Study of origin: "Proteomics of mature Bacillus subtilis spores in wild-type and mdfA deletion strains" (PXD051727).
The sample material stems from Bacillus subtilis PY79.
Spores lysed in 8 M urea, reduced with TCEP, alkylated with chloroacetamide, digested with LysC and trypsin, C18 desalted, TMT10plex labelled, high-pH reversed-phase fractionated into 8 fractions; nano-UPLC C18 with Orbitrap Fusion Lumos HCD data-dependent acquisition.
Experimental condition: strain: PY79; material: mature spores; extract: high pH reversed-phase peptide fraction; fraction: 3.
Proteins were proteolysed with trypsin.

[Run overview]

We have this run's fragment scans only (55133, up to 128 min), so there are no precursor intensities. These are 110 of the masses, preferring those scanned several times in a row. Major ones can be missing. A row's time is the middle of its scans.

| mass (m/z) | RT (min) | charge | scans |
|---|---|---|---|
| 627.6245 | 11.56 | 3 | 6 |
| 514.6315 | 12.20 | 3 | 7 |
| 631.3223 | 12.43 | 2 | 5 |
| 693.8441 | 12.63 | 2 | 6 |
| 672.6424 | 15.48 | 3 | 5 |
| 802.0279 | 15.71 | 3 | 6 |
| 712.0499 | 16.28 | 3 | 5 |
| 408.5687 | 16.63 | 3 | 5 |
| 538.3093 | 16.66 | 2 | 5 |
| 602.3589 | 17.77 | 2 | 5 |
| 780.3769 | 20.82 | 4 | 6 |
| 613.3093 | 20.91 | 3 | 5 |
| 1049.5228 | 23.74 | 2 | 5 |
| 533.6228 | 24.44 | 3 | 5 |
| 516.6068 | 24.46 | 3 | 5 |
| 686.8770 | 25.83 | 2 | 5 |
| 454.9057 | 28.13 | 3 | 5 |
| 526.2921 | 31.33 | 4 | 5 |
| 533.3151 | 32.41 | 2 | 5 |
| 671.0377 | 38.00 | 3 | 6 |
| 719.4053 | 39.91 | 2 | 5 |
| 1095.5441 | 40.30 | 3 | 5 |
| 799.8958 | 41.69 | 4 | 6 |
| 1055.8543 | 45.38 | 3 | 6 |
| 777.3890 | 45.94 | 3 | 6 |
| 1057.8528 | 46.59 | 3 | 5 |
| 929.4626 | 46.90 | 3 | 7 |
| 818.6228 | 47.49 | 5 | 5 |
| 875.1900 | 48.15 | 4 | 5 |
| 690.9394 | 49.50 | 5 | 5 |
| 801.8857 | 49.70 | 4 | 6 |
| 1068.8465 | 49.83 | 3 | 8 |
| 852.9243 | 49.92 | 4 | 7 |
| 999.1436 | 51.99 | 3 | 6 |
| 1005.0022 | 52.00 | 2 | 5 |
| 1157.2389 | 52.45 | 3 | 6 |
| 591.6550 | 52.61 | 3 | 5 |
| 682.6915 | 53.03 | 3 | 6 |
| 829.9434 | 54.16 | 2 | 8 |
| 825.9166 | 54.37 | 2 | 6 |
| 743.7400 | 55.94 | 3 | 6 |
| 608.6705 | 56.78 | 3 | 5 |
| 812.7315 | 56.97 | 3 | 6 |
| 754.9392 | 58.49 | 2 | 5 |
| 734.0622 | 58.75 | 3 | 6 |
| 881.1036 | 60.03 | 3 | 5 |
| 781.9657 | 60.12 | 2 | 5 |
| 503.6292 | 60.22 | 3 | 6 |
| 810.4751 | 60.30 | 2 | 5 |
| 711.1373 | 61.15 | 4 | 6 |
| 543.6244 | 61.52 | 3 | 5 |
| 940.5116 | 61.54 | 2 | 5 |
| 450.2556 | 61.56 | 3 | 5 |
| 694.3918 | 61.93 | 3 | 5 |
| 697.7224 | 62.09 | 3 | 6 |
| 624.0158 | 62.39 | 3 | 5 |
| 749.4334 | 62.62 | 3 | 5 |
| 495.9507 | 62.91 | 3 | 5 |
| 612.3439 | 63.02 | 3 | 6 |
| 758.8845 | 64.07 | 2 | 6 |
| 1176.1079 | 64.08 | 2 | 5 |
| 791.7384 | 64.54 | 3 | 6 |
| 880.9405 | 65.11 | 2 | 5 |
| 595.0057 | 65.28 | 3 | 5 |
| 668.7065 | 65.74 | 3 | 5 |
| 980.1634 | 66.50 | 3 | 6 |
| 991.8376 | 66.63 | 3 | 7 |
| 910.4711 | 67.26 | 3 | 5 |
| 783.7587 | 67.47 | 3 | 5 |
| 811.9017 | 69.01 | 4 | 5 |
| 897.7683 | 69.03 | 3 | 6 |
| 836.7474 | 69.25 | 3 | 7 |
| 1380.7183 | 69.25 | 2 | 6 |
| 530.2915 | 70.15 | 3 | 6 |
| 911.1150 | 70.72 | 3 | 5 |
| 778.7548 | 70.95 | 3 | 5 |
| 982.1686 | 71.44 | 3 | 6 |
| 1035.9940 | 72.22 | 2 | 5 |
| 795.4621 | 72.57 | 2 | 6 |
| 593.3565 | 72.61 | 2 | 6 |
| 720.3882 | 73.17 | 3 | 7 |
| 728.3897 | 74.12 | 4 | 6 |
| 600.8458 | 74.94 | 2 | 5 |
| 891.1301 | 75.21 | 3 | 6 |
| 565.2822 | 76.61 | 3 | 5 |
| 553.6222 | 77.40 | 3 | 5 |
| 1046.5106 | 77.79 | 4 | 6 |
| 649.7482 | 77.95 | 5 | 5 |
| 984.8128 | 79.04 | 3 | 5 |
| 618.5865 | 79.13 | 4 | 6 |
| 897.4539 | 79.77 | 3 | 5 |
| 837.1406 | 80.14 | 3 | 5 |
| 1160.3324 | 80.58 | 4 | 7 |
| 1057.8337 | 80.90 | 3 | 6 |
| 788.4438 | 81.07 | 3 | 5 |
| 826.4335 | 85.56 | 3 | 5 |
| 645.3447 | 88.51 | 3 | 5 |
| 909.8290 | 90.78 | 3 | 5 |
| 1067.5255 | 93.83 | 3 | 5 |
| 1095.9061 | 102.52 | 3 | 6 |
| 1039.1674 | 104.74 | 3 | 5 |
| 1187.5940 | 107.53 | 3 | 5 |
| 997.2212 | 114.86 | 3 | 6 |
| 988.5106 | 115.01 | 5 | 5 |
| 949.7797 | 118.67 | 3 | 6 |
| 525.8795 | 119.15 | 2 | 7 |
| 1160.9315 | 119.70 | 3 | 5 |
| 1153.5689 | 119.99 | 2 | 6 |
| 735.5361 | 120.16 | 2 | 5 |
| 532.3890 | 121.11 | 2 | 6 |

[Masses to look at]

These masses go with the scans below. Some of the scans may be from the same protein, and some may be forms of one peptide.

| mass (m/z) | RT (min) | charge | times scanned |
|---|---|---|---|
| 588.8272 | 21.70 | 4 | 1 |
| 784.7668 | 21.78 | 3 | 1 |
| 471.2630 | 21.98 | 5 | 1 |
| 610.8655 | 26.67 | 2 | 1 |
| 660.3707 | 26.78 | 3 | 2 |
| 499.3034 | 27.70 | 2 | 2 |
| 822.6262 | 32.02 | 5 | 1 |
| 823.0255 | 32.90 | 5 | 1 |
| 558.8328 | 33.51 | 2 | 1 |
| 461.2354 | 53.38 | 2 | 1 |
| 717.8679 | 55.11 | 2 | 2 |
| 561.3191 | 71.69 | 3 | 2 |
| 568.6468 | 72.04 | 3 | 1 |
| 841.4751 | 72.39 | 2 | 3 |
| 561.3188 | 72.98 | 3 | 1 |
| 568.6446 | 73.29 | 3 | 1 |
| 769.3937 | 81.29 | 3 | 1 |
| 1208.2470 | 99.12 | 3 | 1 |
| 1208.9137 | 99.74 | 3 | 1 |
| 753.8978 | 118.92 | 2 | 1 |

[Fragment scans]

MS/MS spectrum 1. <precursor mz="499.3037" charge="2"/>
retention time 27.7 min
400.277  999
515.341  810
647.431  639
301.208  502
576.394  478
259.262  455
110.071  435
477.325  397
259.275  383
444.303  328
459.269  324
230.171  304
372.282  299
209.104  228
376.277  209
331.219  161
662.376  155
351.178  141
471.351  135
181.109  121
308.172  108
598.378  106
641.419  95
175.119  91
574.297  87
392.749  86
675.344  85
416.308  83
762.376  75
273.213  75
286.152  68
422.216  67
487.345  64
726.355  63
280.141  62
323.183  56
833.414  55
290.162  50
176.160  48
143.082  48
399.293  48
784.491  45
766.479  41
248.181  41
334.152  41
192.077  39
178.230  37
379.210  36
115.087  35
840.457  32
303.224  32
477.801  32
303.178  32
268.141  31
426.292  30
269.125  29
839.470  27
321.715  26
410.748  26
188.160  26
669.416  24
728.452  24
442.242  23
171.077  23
Best candidate: (+42.01)-K(+229.16)TPAPGR
Probability: 60%
Alternatives: something else (prob. 40%)
Fragment matches: 175.119 is y(1) +R, 400.277 is b(1) +(+42.01)-K(+229.16), 598.378 is b(3) +TP, 669.416 is b(4) +A, 372.282 is a(1), 641.419 is a(4), 230.171 is intact tag
Looks chimeric with: (+229.16)-TIAM(+15.99)ASTDGVQR, 3+, precursor 498.93. Ions: 303.178 is y(2), 444.303 is b(2), 459.269 is y(4), 515.341 is b(3), 574.297 is y(5), 662.376 is b(4), 675.344 is y(6), 762.376 is y(7), 833.414 is y(8)

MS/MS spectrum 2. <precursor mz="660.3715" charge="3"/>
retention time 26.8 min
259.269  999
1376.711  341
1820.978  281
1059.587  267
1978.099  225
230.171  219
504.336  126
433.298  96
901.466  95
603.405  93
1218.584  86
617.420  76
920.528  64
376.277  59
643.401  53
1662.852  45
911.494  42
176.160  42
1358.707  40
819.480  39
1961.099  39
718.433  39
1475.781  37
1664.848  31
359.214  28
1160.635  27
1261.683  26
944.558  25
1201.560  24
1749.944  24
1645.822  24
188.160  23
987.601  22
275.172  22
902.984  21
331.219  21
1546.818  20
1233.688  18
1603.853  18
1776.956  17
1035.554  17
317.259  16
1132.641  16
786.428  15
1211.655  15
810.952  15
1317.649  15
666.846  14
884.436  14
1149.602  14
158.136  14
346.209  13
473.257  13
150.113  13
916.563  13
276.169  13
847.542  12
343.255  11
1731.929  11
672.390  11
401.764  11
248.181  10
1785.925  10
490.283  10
Best candidate: (+229.16)-ENK(+229.16)NDTTDVAGK(+229.16)
Probability: 99%
Fragment matches: 376.277 is y(1) +K(+229.16), 433.298 is y(2) +G, 504.336 is y(3) +A, 603.405 is y(4) +V, 718.433 is y(5) +D, 819.480 is y(6) +T, 920.528 is y(7) +T, 1035.554 is y(8) +D, 1149.602 is y(9) +N, 810.952 is y(11)^2+ +NK(+229.16), 359.214 is b(1) +(+229.16)-E, 473.257 is b(2) +N, 944.558 is b(4) +K(+229.16)N, 1059.587 is b(5) +D, 1160.635 is b(6) +T, 1261.683 is b(7) +T, 1376.711 is b(8) +D, 1475.781 is b(9) +V, 1546.818 is b(10) +A, 1358.707 is b(8)-H2O, 331.219 is a(1), 916.563 is a(4), 1132.641 is a(6), 1233.688 is a(7), 230.171 is intact tag

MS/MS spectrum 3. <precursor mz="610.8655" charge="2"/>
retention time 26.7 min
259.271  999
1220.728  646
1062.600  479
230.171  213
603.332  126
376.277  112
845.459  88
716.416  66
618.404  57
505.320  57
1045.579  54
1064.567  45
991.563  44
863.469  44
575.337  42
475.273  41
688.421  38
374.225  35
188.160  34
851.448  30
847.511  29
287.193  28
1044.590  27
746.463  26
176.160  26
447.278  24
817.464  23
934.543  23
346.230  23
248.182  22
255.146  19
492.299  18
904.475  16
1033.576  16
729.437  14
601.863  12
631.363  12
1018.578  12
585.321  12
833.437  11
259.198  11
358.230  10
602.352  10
Best candidate: (+229.16)-GSTQLEK(+229.16)
Probability: 99%
Fragment matches: 376.277 is y(1) +K(+229.16), 505.320 is y(2) +E, 618.404 is y(3) +L, 746.463 is y(4) +Q, 847.511 is y(5) +T, 934.543 is y(6) +S, 287.193 is b(1) +(+229.16)-G, 374.225 is b(2) +S, 475.273 is b(3) +T, 603.332 is b(4) +Q, 716.416 is b(5) +L, 845.459 is b(6) +E, 729.437 is y(4)-NH3, 585.321 is b(4)-H2O, 259.198 is a(1), 346.230 is a(2), 447.278 is a(3), 575.337 is a(4), 688.421 is a(5), 817.464 is a(6), 601.863 is p-H2O^2+, 602.352 is p-NH3^2+, 1220.728 is p, 230.171 is intact tag

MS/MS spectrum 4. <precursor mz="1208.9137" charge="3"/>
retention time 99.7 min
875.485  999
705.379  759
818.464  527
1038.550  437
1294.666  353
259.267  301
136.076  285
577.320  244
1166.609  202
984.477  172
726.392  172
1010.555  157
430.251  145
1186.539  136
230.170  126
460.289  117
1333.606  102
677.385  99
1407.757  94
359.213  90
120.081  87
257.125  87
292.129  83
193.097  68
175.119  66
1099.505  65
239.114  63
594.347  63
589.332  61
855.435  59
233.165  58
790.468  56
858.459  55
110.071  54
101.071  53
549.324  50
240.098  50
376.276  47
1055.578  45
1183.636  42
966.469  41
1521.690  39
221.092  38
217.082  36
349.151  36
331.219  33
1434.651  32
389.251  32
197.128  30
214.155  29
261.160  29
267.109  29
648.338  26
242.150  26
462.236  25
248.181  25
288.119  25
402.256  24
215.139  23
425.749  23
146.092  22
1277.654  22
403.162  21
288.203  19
Best candidate: (+229.16)-EAFQLGYQQIFITDAM(+15.99)STFSDEEHEATLR as its M+2 isotope
Probability: 99%
Fragment matches: 175.119 is y(1) +R, 288.203 is y(2) +L, 389.251 is y(3) +T, 460.289 is y(4) +A, 589.332 is y(5) +E, 726.392 is y(6) +H, 855.435 is y(7) +E, 984.477 is y(8) +E, 1099.505 is y(9) +D, 1186.539 is y(10) +S, 1333.606 is y(11) +F, 1434.651 is y(12) +T, 1521.690 is y(13) +S, 359.213 is b(1) +(+229.16)-E, 430.251 is b(2) +A, 577.320 is b(3) +F, 705.379 is b(4) +Q, 818.464 is b(5) +L, 875.485 is b(6) +G, 1038.550 is b(7) +Y, 1166.609 is b(8) +Q, 1294.666 is b(9) +Q, 1407.757 is b(10) +I, 966.469 is y(8)-H2O, 858.459 is b(6)-NH3, 331.219 is a(1), 402.256 is a(2), 549.324 is a(3), 677.385 is a(4), 790.468 is a(5), 1010.555 is a(7), 193.097 is int(GY-CO), 197.128 is int(IT-H2O), 214.155 is int(QL-CO), 215.139 is int(IT), 217.082 is int(TD), 221.092 is int(GY), 233.165 is int(IF-CO), 239.114 is int(EH-CO), 242.150 is int(QL), 257.125 is int(QQ), 261.160 is int(IF), 267.109 is int(EH), 288.119 is int(TDA), 292.129 is int(YQ), 349.151 is int(GYQ), 462.236 is int(QLGY), 101.071 is Imm-Q, 110.071 is Imm-H, 120.081 is Imm-F, 136.076 is Imm-Y, 230.170 is intact tag

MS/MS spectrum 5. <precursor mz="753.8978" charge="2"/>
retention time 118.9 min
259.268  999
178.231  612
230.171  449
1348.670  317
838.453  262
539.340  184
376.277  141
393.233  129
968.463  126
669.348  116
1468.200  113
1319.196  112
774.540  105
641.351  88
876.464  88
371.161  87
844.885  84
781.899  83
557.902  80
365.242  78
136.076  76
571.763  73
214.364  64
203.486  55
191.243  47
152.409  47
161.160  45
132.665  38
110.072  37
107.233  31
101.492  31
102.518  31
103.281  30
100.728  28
Best candidate: (+229.16)-YFEPSDYK(+229.16)
Probability: 90%
Fragment matches: 376.277 is y(1) +K(+229.16), 539.340 is y(2) +Y, 838.453 is y(5) +PSD, 393.233 is b(1) +(+229.16)-Y, 669.348 is b(3) +FE, 968.463 is b(6) +PSD, 365.242 is a(1), 641.351 is a(3), 136.076 is Imm-Y, 230.171 is intact tag

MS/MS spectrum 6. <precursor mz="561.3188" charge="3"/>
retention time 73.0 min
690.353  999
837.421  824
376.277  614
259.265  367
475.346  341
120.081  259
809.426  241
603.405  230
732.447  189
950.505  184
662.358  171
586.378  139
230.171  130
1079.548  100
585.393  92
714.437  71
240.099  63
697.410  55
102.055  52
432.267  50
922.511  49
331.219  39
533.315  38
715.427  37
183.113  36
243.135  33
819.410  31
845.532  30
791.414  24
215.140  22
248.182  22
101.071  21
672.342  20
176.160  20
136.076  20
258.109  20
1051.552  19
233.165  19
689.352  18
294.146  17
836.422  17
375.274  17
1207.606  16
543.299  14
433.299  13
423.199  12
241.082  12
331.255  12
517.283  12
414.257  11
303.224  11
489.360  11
Best candidate: (+229.16)-TTEEFLEQVK(+229.16)
Probability: 99%
Fragment matches: 376.277 is y(1) +K(+229.16), 475.346 is y(2) +V, 603.405 is y(3) +Q, 732.447 is y(4) +E, 845.532 is y(5) +L, 331.219 is b(1) +(+229.16)-T, 432.267 is b(2) +T, 690.353 is b(4) +EE, 837.421 is b(5) +F, 950.505 is b(6) +L, 1079.548 is b(7) +E, 1207.606 is b(8) +Q, 585.393 is y(3)-H2O, 586.378 is y(3)-NH3, 714.437 is y(4)-H2O, 715.427 is y(4)-NH3, 414.257 is b(2)-H2O, 543.299 is b(3)-H2O, 672.342 is b(4)-H2O, 819.410 is b(5)-H2O, 303.224 is a(1), 533.315 is a(3), 662.358 is a(4), 809.426 is a(5), 922.511 is a(6), 1051.552 is a(7), 215.140 is int(LE-CO), 240.099 is int(EQ-H2O), 243.135 is int(LE), 258.109 is int(EQ), 101.071 is Imm-Q, 102.055 is Imm-E, 120.081 is Imm-F, 230.171 is intact tag

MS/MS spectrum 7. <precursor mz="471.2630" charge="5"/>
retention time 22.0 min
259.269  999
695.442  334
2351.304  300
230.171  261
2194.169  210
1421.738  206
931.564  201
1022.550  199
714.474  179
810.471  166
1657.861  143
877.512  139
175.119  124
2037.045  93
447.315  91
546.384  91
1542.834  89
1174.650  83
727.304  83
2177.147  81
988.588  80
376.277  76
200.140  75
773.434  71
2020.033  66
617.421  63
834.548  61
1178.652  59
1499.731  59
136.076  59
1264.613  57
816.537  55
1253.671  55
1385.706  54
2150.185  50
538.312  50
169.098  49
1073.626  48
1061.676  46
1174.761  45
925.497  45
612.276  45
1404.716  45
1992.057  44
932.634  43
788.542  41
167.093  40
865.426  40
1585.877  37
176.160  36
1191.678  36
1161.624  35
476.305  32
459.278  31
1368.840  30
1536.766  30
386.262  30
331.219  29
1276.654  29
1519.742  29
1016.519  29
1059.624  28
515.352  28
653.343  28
Best candidate: (+229.16)-TQK(+229.16)N(+0.98)GADRPDDYK(+229.16)R
Probability: 99%
Fragment matches: 175.119 is y(1) +R, 695.442 is y(3) +YK(+229.16), 810.471 is y(4) +D, 925.497 is y(5) +D, 1022.550 is y(6) +P, 1178.652 is y(7) +R, 1421.738 is y(10) +GAD, 1536.766 is y(11) +N(+0.98), 331.219 is b(1) +(+229.16)-T, 459.278 is b(2) +Q, 816.537 is b(3) +K(+229.16), 931.564 is b(4) +N(+0.98), 988.588 is b(5) +G, 1059.624 is b(6) +A, 1174.650 is b(7) +D, 1542.834 is b(10) +RPD, 1657.861 is b(11) +D, 515.352 is y(2)-NH3, 1161.624 is y(7)-NH3, 1276.654 is y(8)-NH3, 1404.716 is y(10)-NH3, 1519.742 is y(11)-NH3, 788.542 is a(3), 136.076 is Imm-Y, 230.171 is intact tag

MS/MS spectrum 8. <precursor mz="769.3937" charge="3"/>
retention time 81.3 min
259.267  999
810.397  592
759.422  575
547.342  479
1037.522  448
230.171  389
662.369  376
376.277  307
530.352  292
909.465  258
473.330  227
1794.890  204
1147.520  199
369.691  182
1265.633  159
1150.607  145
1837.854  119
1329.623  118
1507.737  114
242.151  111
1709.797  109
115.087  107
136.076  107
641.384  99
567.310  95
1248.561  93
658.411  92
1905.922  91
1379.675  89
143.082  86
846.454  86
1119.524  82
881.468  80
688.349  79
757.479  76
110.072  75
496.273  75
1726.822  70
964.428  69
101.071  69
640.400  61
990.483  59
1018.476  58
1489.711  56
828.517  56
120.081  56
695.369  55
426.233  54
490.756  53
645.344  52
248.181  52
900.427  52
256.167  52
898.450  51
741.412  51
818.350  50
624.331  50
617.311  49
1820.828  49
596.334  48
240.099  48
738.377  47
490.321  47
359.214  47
Best candidate: no confident match
Seems to contain ions of: (+229.16)-EHAAGDVQIDNQSDQIALLAVQGPK(+229.16), 4+, precursor 769.67. Ions: 376.277 is y(1), 473.330 is y(2), 496.273 is b(2), 530.352 is y(3), 567.310 is b(3), 658.411 is y(4), 695.369 is b(5), 757.479 is y(5), 810.397 is b(6), 828.517 is y(6), 909.465 is b(7), 1037.522 is b(8), 1150.607 is b(9), 1265.633 is b(10), 1379.675 is b(11), 1507.737 is b(12), 1709.797 is b(14), 1837.854 is b(15)

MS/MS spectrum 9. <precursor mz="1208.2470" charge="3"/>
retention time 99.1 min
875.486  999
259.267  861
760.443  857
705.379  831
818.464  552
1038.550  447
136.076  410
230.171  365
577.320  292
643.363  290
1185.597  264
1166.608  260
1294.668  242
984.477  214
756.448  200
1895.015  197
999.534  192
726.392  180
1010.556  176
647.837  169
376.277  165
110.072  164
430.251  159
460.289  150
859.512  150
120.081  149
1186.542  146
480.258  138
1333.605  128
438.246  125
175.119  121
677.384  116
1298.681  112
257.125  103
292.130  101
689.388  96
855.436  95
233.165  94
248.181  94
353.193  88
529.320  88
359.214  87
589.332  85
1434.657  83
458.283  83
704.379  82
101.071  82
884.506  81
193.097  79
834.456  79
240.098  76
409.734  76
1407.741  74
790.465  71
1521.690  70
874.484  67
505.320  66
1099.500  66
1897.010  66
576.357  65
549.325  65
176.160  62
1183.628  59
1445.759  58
Best candidate: (+229.16)-EAFQLGYQQIFITDAM(+15.99)STFSDEEHEATLR
Probability: 99%
Fragment matches: 175.119 is y(1) +R, 460.289 is y(4) +ATL, 589.332 is y(5) +E, 726.392 is y(6) +H, 855.436 is y(7) +E, 984.477 is y(8) +E, 1099.500 is y(9) +D, 1186.542 is y(10) +S, 1333.605 is y(11) +F, 1434.657 is y(12) +T, 1521.690 is y(13) +S, 359.214 is b(1) +(+229.16)-E, 430.251 is b(2) +A, 577.320 is b(3) +F, 705.379 is b(4) +Q, 818.464 is b(5) +L, 875.486 is b(6) +G, 1038.550 is b(7) +Y, 1166.608 is b(8) +Q, 1294.668 is b(9) +Q, 1407.741 is b(10) +I, 549.325 is a(3), 677.384 is a(4), 790.465 is a(5), 1010.556 is a(7), 257.125 is int(QQ), 292.130 is int(YQ), 101.071 is Imm-Q, 110.072 is Imm-H, 120.081 is Imm-F, 136.076 is Imm-Y, 230.171 is intact tag

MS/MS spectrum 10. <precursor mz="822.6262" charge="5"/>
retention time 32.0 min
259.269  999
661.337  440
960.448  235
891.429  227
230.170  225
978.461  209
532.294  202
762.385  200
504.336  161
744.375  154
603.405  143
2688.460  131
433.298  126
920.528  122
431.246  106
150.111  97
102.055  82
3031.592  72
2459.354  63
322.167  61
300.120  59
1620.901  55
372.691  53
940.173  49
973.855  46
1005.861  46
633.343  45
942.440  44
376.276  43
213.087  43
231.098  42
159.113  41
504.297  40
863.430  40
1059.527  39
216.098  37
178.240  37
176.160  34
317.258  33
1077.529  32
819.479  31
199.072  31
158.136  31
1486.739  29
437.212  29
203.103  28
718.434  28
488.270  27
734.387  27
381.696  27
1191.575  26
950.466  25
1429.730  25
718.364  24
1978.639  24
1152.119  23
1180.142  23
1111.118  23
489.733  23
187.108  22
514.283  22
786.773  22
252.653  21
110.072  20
Compared with scan 2, this peptide measures about 2130.00 Da heavier. Shared peaks include that scan's y(1), y(2), y(3), y(4), y(5), y(6) and y(7).
Best candidate: (+229.16)-SNTETESVNTETQTHNK(+229.16)ENK(+229.16)NDTTDVAGK(+229.16)
Probability: 99%
Fragment matches: 376.276 is y(1) +K(+229.16), 433.298 is y(2) +G, 504.336 is y(3) +A, 603.405 is y(4) +V, 718.434 is y(5) +D, 819.479 is y(6) +T, 920.528 is y(7) +T, 1620.901 is y(11), 1111.118 is y(14)^2+ +NK(+229.16)E, 786.773 is y(15)^3+ +H, 2459.354 is y(16) +T, 2688.460 is y(18) +TQ, 431.246 is b(2) +(+229.16)-SN, 532.294 is b(3) +T, 661.337 is b(4) +E, 762.385 is b(5) +T, 891.429 is b(6) +E, 978.461 is b(7) +S, 1077.529 is b(8) +V, 1191.575 is b(9) +N, 514.283 is b(3)-H2O, 744.375 is b(5)-H2O, 960.448 is b(7)-H2O, 1059.527 is b(8)-H2O, 504.297 is a(3), 633.343 is a(4), 734.387 is a(5), 863.430 is a(6), 950.466 is a(7), 159.113 is int(SV-CO), 187.108 is int(SV), 203.103 is int(TT), 213.087 is int(TE-H2O), 216.098 is int(NT), 231.098 is int(TE), 102.055 is Imm-E, 110.072 is Imm-H, 230.170 is intact tag

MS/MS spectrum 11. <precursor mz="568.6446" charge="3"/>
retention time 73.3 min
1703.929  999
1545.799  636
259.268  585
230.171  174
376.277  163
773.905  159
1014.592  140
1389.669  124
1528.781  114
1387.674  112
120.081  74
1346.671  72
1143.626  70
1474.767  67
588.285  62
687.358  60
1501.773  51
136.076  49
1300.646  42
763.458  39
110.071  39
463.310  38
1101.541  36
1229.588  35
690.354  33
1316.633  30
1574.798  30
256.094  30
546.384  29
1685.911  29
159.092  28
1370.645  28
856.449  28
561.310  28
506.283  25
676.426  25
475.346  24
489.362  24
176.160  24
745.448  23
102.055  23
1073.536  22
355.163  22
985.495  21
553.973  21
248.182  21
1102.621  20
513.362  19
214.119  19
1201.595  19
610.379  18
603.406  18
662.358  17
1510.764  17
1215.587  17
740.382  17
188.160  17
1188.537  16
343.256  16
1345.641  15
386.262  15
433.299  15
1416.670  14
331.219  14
Best candidate: (+229.16)-TTEEFLEQVK(+229.16), carrying a sodium ion in place of a proton (+21.982 Da) at an undetermined site
Probability: 40%
Alternatives: something else (prob. 60%)
Fragment matches: 376.277 is y(1) +K(+229.16), 475.346 is y(2) +V, 603.406 is y(3) +Q, 1014.592 is y(6) +FLE(+21.98), 1143.626 is y(7) +E, 687.358 is y(9)^2+ +TE, 331.219 is b(1) +(+229.16)-T, 561.310 is b(3) +TE, 690.354 is b(4) +E, 1101.541 is b(7) +FLE(+21.98), 1229.588 is b(8) +Q, 662.358 is a(4), 1073.536 is a(7), 1201.595 is a(8), 1703.929 is p, 102.055 is Imm-E, 120.081 is Imm-F, 230.171 is intact tag

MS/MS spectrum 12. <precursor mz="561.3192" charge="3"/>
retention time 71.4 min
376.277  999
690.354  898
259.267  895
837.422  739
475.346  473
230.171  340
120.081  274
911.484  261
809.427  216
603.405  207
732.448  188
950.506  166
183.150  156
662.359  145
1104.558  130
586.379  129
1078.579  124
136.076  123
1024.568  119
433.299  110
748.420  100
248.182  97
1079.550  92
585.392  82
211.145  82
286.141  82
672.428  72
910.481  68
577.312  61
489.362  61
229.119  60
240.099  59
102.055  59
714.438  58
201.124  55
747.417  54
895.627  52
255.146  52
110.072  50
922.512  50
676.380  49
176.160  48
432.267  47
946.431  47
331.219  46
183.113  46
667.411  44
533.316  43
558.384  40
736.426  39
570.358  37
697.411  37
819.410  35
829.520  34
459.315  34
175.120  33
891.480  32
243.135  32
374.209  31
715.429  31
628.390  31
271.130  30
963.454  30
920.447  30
Same precursor as scan 6, but 2 min earlier. Shared peaks include scan 6's b(4), b(5), b(6), b(7), y(1), y(2), y(3) and y(4).
Best candidate: (+229.16)-TTEEFLEQVK(+229.16)
Probability: 99%
Fragment matches: 376.277 is y(1) +K(+229.16), 475.346 is y(2) +V, 603.405 is y(3) +Q, 732.448 is y(4) +E, 331.219 is b(1) +(+229.16)-T, 432.267 is b(2) +T, 690.354 is b(4) +EE, 837.422 is b(5) +F, 950.506 is b(6) +L, 1079.550 is b(7) +E, 585.392 is y(3)-H2O, 586.379 is y(3)-NH3, 714.438 is y(4)-H2O, 715.429 is y(4)-NH3, 819.410 is b(5)-H2O, 533.316 is a(3), 662.359 is a(4), 809.427 is a(5), 922.512 is a(6), 243.135 is int(LE), 102.055 is Imm-E, 120.081 is Imm-F, 230.171 is intact tag

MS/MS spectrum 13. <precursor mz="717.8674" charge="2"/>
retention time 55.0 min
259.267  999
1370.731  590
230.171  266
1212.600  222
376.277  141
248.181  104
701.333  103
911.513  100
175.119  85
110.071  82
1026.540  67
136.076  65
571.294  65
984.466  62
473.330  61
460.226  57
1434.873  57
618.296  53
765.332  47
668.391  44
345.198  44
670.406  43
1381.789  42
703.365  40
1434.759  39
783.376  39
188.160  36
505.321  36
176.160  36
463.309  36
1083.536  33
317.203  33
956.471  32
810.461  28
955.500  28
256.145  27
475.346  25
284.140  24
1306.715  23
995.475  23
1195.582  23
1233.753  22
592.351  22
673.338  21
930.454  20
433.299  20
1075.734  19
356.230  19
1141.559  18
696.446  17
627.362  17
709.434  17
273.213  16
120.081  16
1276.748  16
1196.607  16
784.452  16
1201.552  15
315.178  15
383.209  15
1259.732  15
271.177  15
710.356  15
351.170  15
Best candidate: (+229.16)-DDTGM(+15.99)PWVLR
Probability: 90%
Fragment matches: 175.119 is y(1) +R, 670.406 is y(5), 345.198 is b(1) +(+229.16)-D, 460.226 is b(2) +D, 618.296 is b(4) +TG, 765.332 is b(5) +M(+15.99), 271.177 is y(2)-NH3, 810.461 is y(7)-CH4SO, 911.513 is y(8)-CH4SO, 1026.540 is y(9)-CH4SO, 701.333 is b(5)-CH4SO, 984.466 is b(7)-CH4SO, 1083.536 is b(8)-CH4SO, 317.203 is a(1), 230.171 is intact tag

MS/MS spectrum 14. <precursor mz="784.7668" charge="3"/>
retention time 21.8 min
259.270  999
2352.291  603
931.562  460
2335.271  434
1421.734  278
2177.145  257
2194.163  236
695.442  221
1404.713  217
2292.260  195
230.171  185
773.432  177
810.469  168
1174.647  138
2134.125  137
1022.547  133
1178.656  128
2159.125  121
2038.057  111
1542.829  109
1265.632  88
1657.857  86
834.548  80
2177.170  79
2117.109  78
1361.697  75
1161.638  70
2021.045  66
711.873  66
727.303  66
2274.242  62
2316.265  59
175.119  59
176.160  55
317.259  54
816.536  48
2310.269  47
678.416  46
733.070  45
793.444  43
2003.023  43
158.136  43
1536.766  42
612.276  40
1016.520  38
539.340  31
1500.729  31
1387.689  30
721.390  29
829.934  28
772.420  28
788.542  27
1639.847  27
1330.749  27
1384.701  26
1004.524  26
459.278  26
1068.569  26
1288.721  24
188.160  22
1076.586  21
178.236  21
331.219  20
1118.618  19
The same neutral mass as scan 7, in a different charge state and at about the same time. Shared peaks include that scan's b(11), y(1), y(3), y(4), y(6), y(7), y(10) and y(11).
Best candidate: (+229.16)-TQK(+229.16)N(+0.98)GADRPDDYK(+229.16)R
Probability: 99%
Fragment matches: 175.119 is y(1) +R, 695.442 is y(3) +YK(+229.16), 810.469 is y(4) +D, 1022.547 is y(6) +PD, 1178.656 is y(7) +R, 1421.734 is y(10) +GAD, 1536.766 is y(11) +N(+0.98), 331.219 is b(1) +(+229.16)-T, 459.278 is b(2) +Q, 816.536 is b(3) +K(+229.16), 931.562 is b(4) +N(+0.98), 1174.647 is b(7) +GAD, 1330.749 is b(8) +R, 1542.829 is b(10) +PD, 1657.857 is b(11) +D, 678.416 is y(3)-NH3, 793.444 is y(4)-NH3, 1404.713 is y(10)-NH3, 1639.847 is b(11)-H2O, 788.542 is a(3), 2352.291 is p, 230.171 is intact tag

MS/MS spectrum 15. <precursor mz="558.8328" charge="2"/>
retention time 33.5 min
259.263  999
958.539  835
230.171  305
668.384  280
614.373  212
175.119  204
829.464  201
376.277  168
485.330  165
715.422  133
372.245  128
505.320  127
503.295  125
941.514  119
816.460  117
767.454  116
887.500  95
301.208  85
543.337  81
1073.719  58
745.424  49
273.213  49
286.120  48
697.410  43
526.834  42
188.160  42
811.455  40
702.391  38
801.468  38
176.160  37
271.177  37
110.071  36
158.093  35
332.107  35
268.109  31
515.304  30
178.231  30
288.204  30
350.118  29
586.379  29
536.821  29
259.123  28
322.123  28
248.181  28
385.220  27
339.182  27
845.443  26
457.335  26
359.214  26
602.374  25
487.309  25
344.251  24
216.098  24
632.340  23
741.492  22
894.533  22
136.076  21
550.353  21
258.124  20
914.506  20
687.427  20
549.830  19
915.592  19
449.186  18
Best candidate: (+229.16)-AAIETNIR
Probability: 99%
Fragment matches: 175.119 is y(1) +R, 288.204 is y(2) +I, 503.295 is y(4) +TN, 632.340 is y(5) +E, 745.424 is y(6) +I, 816.460 is y(7) +A, 301.208 is b(1) +(+229.16)-A, 372.245 is b(2) +A, 485.330 is b(3) +I, 614.373 is b(4) +E, 715.422 is b(5) +T, 829.464 is b(6) +N, 158.093 is y(1)-NH3, 271.177 is y(2)-NH3, 385.220 is y(3)-NH3, 697.410 is b(5)-H2O, 811.455 is b(6)-H2O, 273.213 is a(1), 344.251 is a(2), 457.335 is a(3), 586.379 is a(4), 687.427 is a(5), 801.468 is a(6), 549.830 is p-H2O^2+, 230.171 is intact tag

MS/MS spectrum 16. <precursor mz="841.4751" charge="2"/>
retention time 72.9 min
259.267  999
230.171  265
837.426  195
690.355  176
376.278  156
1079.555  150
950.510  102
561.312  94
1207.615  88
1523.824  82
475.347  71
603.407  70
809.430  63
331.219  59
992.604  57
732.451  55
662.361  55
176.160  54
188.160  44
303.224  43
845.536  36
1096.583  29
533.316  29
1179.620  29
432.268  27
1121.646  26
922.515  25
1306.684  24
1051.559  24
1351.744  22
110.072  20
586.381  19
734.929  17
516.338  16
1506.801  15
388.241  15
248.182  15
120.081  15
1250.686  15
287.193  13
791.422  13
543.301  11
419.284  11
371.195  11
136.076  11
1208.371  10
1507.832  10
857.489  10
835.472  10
Same neutral mass as scan 12, in a different charge state. The peaks in common include scan 12's b(4), b(5), b(6), b(7), y(1), y(2), y(3) and y(4).
Best candidate: (+229.16)-TTEEFLEQVK(+229.16)
Probability: 99%
Fragment matches: 376.278 is y(1) +K(+229.16), 475.347 is y(2) +V, 603.407 is y(3) +Q, 732.451 is y(4) +E, 845.536 is y(5) +L, 992.604 is y(6) +F, 1121.646 is y(7) +E, 1250.686 is y(8) +E, 1351.744 is y(9) +T, 331.219 is b(1) +(+229.16)-T, 432.268 is b(2) +T, 561.312 is b(3) +E, 690.355 is b(4) +E, 837.426 is b(5) +F, 950.510 is b(6) +L, 1079.555 is b(7) +E, 1207.615 is b(8) +Q, 1306.684 is b(9) +V, 586.381 is y(3)-NH3, 543.301 is b(3)-H2O, 303.224 is a(1), 533.316 is a(3), 662.361 is a(4), 809.430 is a(5), 922.515 is a(6), 1051.559 is a(7), 1179.620 is a(8), 371.195 is int(LEQ), 120.081 is Imm-F, 230.171 is intact tag

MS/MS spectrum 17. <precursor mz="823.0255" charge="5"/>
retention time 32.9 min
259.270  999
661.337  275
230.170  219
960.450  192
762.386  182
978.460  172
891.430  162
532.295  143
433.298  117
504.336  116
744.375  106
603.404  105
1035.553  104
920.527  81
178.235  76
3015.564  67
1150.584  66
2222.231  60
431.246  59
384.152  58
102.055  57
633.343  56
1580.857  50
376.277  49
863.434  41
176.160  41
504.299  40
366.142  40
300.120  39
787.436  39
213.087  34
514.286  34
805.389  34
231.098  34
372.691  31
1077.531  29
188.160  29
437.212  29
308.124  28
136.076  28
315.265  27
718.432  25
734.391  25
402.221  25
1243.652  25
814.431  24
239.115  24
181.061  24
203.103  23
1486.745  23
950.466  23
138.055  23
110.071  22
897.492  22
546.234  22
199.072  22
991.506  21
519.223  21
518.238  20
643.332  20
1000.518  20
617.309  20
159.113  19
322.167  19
Best candidate: (+229.16)-SNTETESVNTETQTHNK(+229.16)ENK(+229.16)N(+0.98)DTTDVAGK(+229.16) as its M+1 isotope
Probability: 85%
Alternatives: something else (prob. 15%)
Fragment matches: 376.277 is y(1) +K(+229.16), 433.298 is y(2) +G, 504.336 is y(3) +A, 603.404 is y(4) +V, 718.432 is y(5) +D, 920.527 is y(7) +TT, 1035.553 is y(8) +D, 1150.584 is y(9) +N(+0.98), 2222.231 is y(14), 431.246 is b(2) +(+229.16)-SN, 532.295 is b(3) +T, 661.337 is b(4) +E, 762.386 is b(5) +T, 891.430 is b(6) +E, 978.460 is b(7) +S, 1077.531 is b(8) +V, 3015.564 is y(21)-H2O, 514.286 is b(3)-H2O, 643.332 is b(4)-H2O, 744.375 is b(5)-H2O, 960.450 is b(7)-H2O, 504.299 is a(3), 633.343 is a(4), 734.391 is a(5), 863.434 is a(6), 950.466 is a(7), 203.103 is int(TT), 213.087 is int(TE-H2O), 231.098 is int(TE), 239.115 is int(TH), 102.055 is Imm-E, 110.071 is Imm-H, 230.170 is intact tag

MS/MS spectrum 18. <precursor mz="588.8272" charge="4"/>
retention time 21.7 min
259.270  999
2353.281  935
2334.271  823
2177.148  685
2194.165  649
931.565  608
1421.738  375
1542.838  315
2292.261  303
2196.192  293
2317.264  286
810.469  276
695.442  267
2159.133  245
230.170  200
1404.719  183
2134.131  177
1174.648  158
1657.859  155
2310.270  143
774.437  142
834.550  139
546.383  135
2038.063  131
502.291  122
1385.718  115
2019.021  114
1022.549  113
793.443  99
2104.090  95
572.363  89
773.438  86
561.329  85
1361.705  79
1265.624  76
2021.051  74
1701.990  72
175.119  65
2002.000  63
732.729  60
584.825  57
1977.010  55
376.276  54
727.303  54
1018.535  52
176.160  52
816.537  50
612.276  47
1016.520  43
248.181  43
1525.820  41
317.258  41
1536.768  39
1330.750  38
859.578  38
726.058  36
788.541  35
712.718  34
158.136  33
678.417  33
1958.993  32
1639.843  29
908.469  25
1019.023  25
The same neutral mass as scan 7, at another charge and at about the same time. The peaks in common include scan 7's b(10), b(11), y(1), y(3), y(4), y(6), y(10) and y(11).
Best candidate: (+229.16)-TQK(+229.16)N(+0.98)GADRPDDYK(+229.16)R
Probability: 99%
Fragment matches: 175.119 is y(1) +R, 695.442 is y(3) +YK(+229.16), 810.469 is y(4) +D, 1022.549 is y(6) +PD, 1421.738 is y(10), 1536.768 is y(11) +N(+0.98), 816.537 is b(3) +(+229.16)-TQK(+229.16), 931.565 is b(4) +N(+0.98), 1174.648 is b(7) +GAD, 1330.750 is b(8) +R, 1542.838 is b(10) +PD, 1657.859 is b(11) +D, 678.417 is y(3)-NH3, 793.443 is y(4)-NH3, 908.469 is y(5)-NH3, 1404.719 is y(10)-NH3, 1639.843 is b(11)-H2O, 788.541 is a(3), 230.170 is intact tag

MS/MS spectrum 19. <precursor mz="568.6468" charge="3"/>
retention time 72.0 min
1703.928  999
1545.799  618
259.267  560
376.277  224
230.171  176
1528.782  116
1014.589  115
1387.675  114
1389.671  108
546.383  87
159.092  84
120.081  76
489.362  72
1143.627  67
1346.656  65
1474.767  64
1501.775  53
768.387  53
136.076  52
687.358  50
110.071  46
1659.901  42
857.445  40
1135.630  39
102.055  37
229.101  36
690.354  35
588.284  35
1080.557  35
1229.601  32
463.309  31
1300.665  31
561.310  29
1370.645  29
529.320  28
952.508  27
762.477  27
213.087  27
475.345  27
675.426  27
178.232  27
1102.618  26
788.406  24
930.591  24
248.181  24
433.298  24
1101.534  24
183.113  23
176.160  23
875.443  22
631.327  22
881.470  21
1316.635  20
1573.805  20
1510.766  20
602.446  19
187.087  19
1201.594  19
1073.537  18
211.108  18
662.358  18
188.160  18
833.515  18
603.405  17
Best candidate: (+229.16)-TTEEFLEQVK(+229.16) with a sodium ion in place of a proton (+21.982 Da) (unlocalised)
Probability: 40%
Alternatives: something else (prob. 60%)
Fragment matches: 376.277 is y(1) +K(+229.16), 475.345 is y(2) +V, 603.405 is y(3) +Q, 1014.589 is y(6) +FLE(+21.98), 1143.627 is y(7) +E, 687.358 is y(9)^2+ +TE, 561.310 is b(3) +(+229.16)-TTE, 690.354 is b(4) +E, 1101.534 is b(7) +FLE(+21.98), 1229.601 is b(8) +Q, 662.358 is a(4), 1073.537 is a(7), 1201.594 is a(8), 1703.928 is p, 102.055 is Imm-E, 120.081 is Imm-F, 230.171 is intact tag

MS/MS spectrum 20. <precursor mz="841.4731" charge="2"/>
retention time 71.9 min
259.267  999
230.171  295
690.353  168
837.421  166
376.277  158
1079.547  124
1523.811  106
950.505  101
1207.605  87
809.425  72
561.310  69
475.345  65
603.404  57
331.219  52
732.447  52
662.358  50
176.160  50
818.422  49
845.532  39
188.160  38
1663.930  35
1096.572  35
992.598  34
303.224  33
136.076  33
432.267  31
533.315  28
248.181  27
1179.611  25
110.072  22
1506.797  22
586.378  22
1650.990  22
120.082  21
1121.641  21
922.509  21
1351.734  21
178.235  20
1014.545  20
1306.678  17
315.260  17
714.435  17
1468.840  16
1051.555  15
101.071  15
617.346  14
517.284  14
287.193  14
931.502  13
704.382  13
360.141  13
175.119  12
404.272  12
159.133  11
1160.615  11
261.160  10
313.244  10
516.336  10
The same neutral mass as scan 6, in a different charge state. The peaks in common include scan 6's b(6), b(7), b(8), y(1), y(2), y(3), y(4) and y(5).
Best candidate: (+229.16)-TTEEFLEQVK(+229.16)
Probability: 99%
Fragment matches: 376.277 is y(1) +K(+229.16), 475.345 is y(2) +V, 603.404 is y(3) +Q, 732.447 is y(4) +E, 845.532 is y(5) +L, 992.598 is y(6) +F, 1121.641 is y(7) +E, 1351.734 is y(9) +TE, 331.219 is b(1) +(+229.16)-T, 432.267 is b(2) +T, 561.310 is b(3) +E, 690.353 is b(4) +E, 837.421 is b(5) +F, 950.505 is b(6) +L, 1079.547 is b(7) +E, 1207.605 is b(8) +Q, 1306.678 is b(9) +V, 586.378 is y(3)-NH3, 714.435 is y(4)-H2O, 303.224 is a(1), 404.272 is a(2), 533.315 is a(3), 662.358 is a(4), 809.425 is a(5), 922.509 is a(6), 1051.555 is a(7), 1179.611 is a(8), 360.141 is int(TEE), 101.071 is Imm-Q, 120.082 is Imm-F, 230.171 is intact tag

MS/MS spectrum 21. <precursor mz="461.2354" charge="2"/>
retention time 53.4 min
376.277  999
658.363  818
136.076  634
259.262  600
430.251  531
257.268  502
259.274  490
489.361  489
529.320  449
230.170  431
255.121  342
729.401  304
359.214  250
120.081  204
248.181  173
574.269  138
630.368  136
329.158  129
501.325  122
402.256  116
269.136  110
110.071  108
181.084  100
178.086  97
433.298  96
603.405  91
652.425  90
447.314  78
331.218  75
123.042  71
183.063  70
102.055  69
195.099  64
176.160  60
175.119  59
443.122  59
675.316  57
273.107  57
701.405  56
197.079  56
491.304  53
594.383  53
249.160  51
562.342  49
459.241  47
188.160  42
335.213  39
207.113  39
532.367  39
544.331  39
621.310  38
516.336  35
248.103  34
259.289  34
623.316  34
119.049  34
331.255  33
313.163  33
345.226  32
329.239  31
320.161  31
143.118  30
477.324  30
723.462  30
Best candidate: unidentified
Seems to contain ions of: (+229.16)-EAVEAYIK(+229.16), 3+, precursor 460.94. Ions: 376.277 is y(1), 430.251 is b(2), 489.361 is y(2), 529.320 is b(3), 652.425 is y(3), 658.363 is b(4), 723.462 is y(4), 729.401 is b(5)

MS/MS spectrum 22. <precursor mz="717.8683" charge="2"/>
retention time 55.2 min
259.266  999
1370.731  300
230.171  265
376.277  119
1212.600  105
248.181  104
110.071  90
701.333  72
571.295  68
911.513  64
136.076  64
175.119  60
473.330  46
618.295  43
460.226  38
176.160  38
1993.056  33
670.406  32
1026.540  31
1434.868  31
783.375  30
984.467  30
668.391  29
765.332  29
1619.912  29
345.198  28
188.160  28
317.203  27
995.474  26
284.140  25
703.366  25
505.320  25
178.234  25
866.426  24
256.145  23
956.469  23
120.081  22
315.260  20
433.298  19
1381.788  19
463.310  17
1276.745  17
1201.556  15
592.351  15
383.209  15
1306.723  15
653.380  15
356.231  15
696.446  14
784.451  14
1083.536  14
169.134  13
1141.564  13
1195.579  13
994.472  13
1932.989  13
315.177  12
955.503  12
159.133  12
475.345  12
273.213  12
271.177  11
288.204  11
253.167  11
The same precursor as scan 13 and at about the same time. Recurring here: scan 13's b(1), b(2), b(4), b(5), y(1) and y(5).
Best candidate: (+229.16)-DDTGM(+15.99)PWVLR
Probability: 90%
Fragment matches: 175.119 is y(1) +R, 288.204 is y(2) +L, 670.406 is y(5) +PWV, 345.198 is b(1) +(+229.16)-D, 460.226 is b(2) +D, 618.295 is b(4) +TG, 765.332 is b(5) +M(+15.99), 271.177 is y(2)-NH3, 653.380 is y(5)-NH3, 911.513 is y(8)-CH4SO, 1026.540 is y(9)-CH4SO, 701.333 is b(5)-CH4SO, 984.467 is b(7)-CH4SO, 1083.536 is b(8)-CH4SO, 317.203 is a(1), 230.171 is intact tag

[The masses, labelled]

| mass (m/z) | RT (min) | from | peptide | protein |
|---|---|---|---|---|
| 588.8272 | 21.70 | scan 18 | (+229.16)-TQK(+229.16)N(+0.98)GADRPDDYK(+229.16)R | yozQ |
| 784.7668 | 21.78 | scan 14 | (+229.16)-TQK(+229.16)N(+0.98)GADRPDDYK(+229.16)R | yozQ |
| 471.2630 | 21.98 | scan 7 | (+229.16)-TQK(+229.16)N(+0.98)GADRPDDYK(+229.16)R | yozQ |
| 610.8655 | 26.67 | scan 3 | (+229.16)-GSTQLEK(+229.16) | yozQ |
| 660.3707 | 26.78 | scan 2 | (+229.16)-ENK(+229.16)NDTTDVAGK(+229.16) | yozQ |
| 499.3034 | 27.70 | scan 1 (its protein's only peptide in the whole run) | (+42.01)-K(+229.16)TPAPGR (uncertain) | ITIH4 of Bos taurus, a contaminant, if the peptide is right (rests on one peptide) |
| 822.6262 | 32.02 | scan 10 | (+229.16)-SNTETESVNTETQTHNK(+229.16)ENK(+229.16)NDTTDVAGK(+229.16) | yozQ |
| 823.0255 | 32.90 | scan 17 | (+229.16)-SNTETESVNTETQTHNK(+229.16)ENK(+229.16)N(+0.98)DTTDVAGK(+229.16) as its M+1 isotope | yozQ |
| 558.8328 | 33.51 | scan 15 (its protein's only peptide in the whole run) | (+229.16)-AAIETNIR | ytbQ (rests on one peptide) |
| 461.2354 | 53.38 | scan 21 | unknown | - |
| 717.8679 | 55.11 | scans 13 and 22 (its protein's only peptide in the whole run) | (+229.16)-DDTGM(+15.99)PWVLR | ycbJ (rests on one peptide) |
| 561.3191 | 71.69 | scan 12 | (+229.16)-TTEEFLEQVK(+229.16) | ywoC |
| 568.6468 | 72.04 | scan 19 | (+229.16)-TTEEFLEQVK(+229.16), carrying a sodium ion in place of a proton (+21.982 Da) at an undetermined site (only a guess) | ywoC, if the peptide is right |
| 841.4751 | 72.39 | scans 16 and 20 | (+229.16)-TTEEFLEQVK(+229.16) | ywoC |
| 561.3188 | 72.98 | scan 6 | (+229.16)-TTEEFLEQVK(+229.16) | ywoC |
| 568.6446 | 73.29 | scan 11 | (+229.16)-TTEEFLEQVK(+229.16), carrying a sodium ion in place of a proton (+21.982 Da) at an undetermined site (only a guess) | ywoC, if the peptide is right |
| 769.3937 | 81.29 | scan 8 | unknown | - |
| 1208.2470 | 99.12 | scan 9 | (+229.16)-EAFQLGYQQIFITDAM(+15.99)STFSDEEHEATLR | ywoC |
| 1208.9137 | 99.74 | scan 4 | (+229.16)-EAFQLGYQQIFITDAM(+15.99)STFSDEEHEATLR as its M+2 isotope | ywoC |
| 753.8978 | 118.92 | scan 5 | (+229.16)-YFEPSDYK(+229.16) | yozQ |

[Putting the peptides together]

- Scans 2, 3, 5, 7, 10, 14, 17 and 18: 5 peptides of Uncharacterized protein YozQ (yozQ, Q7WY68). These scans cover residues 2-15 and 31-74 of its 97 residues.
- Scans 4, 6, 9, 12, 16 and 20: 2 peptides of Uncharacterized isochorismatase family protein YwoC (ywoC, P94573). These scans cover residues 141-169 and 180-189 of its 189 residues. Scans 11 and 19 may belong here too.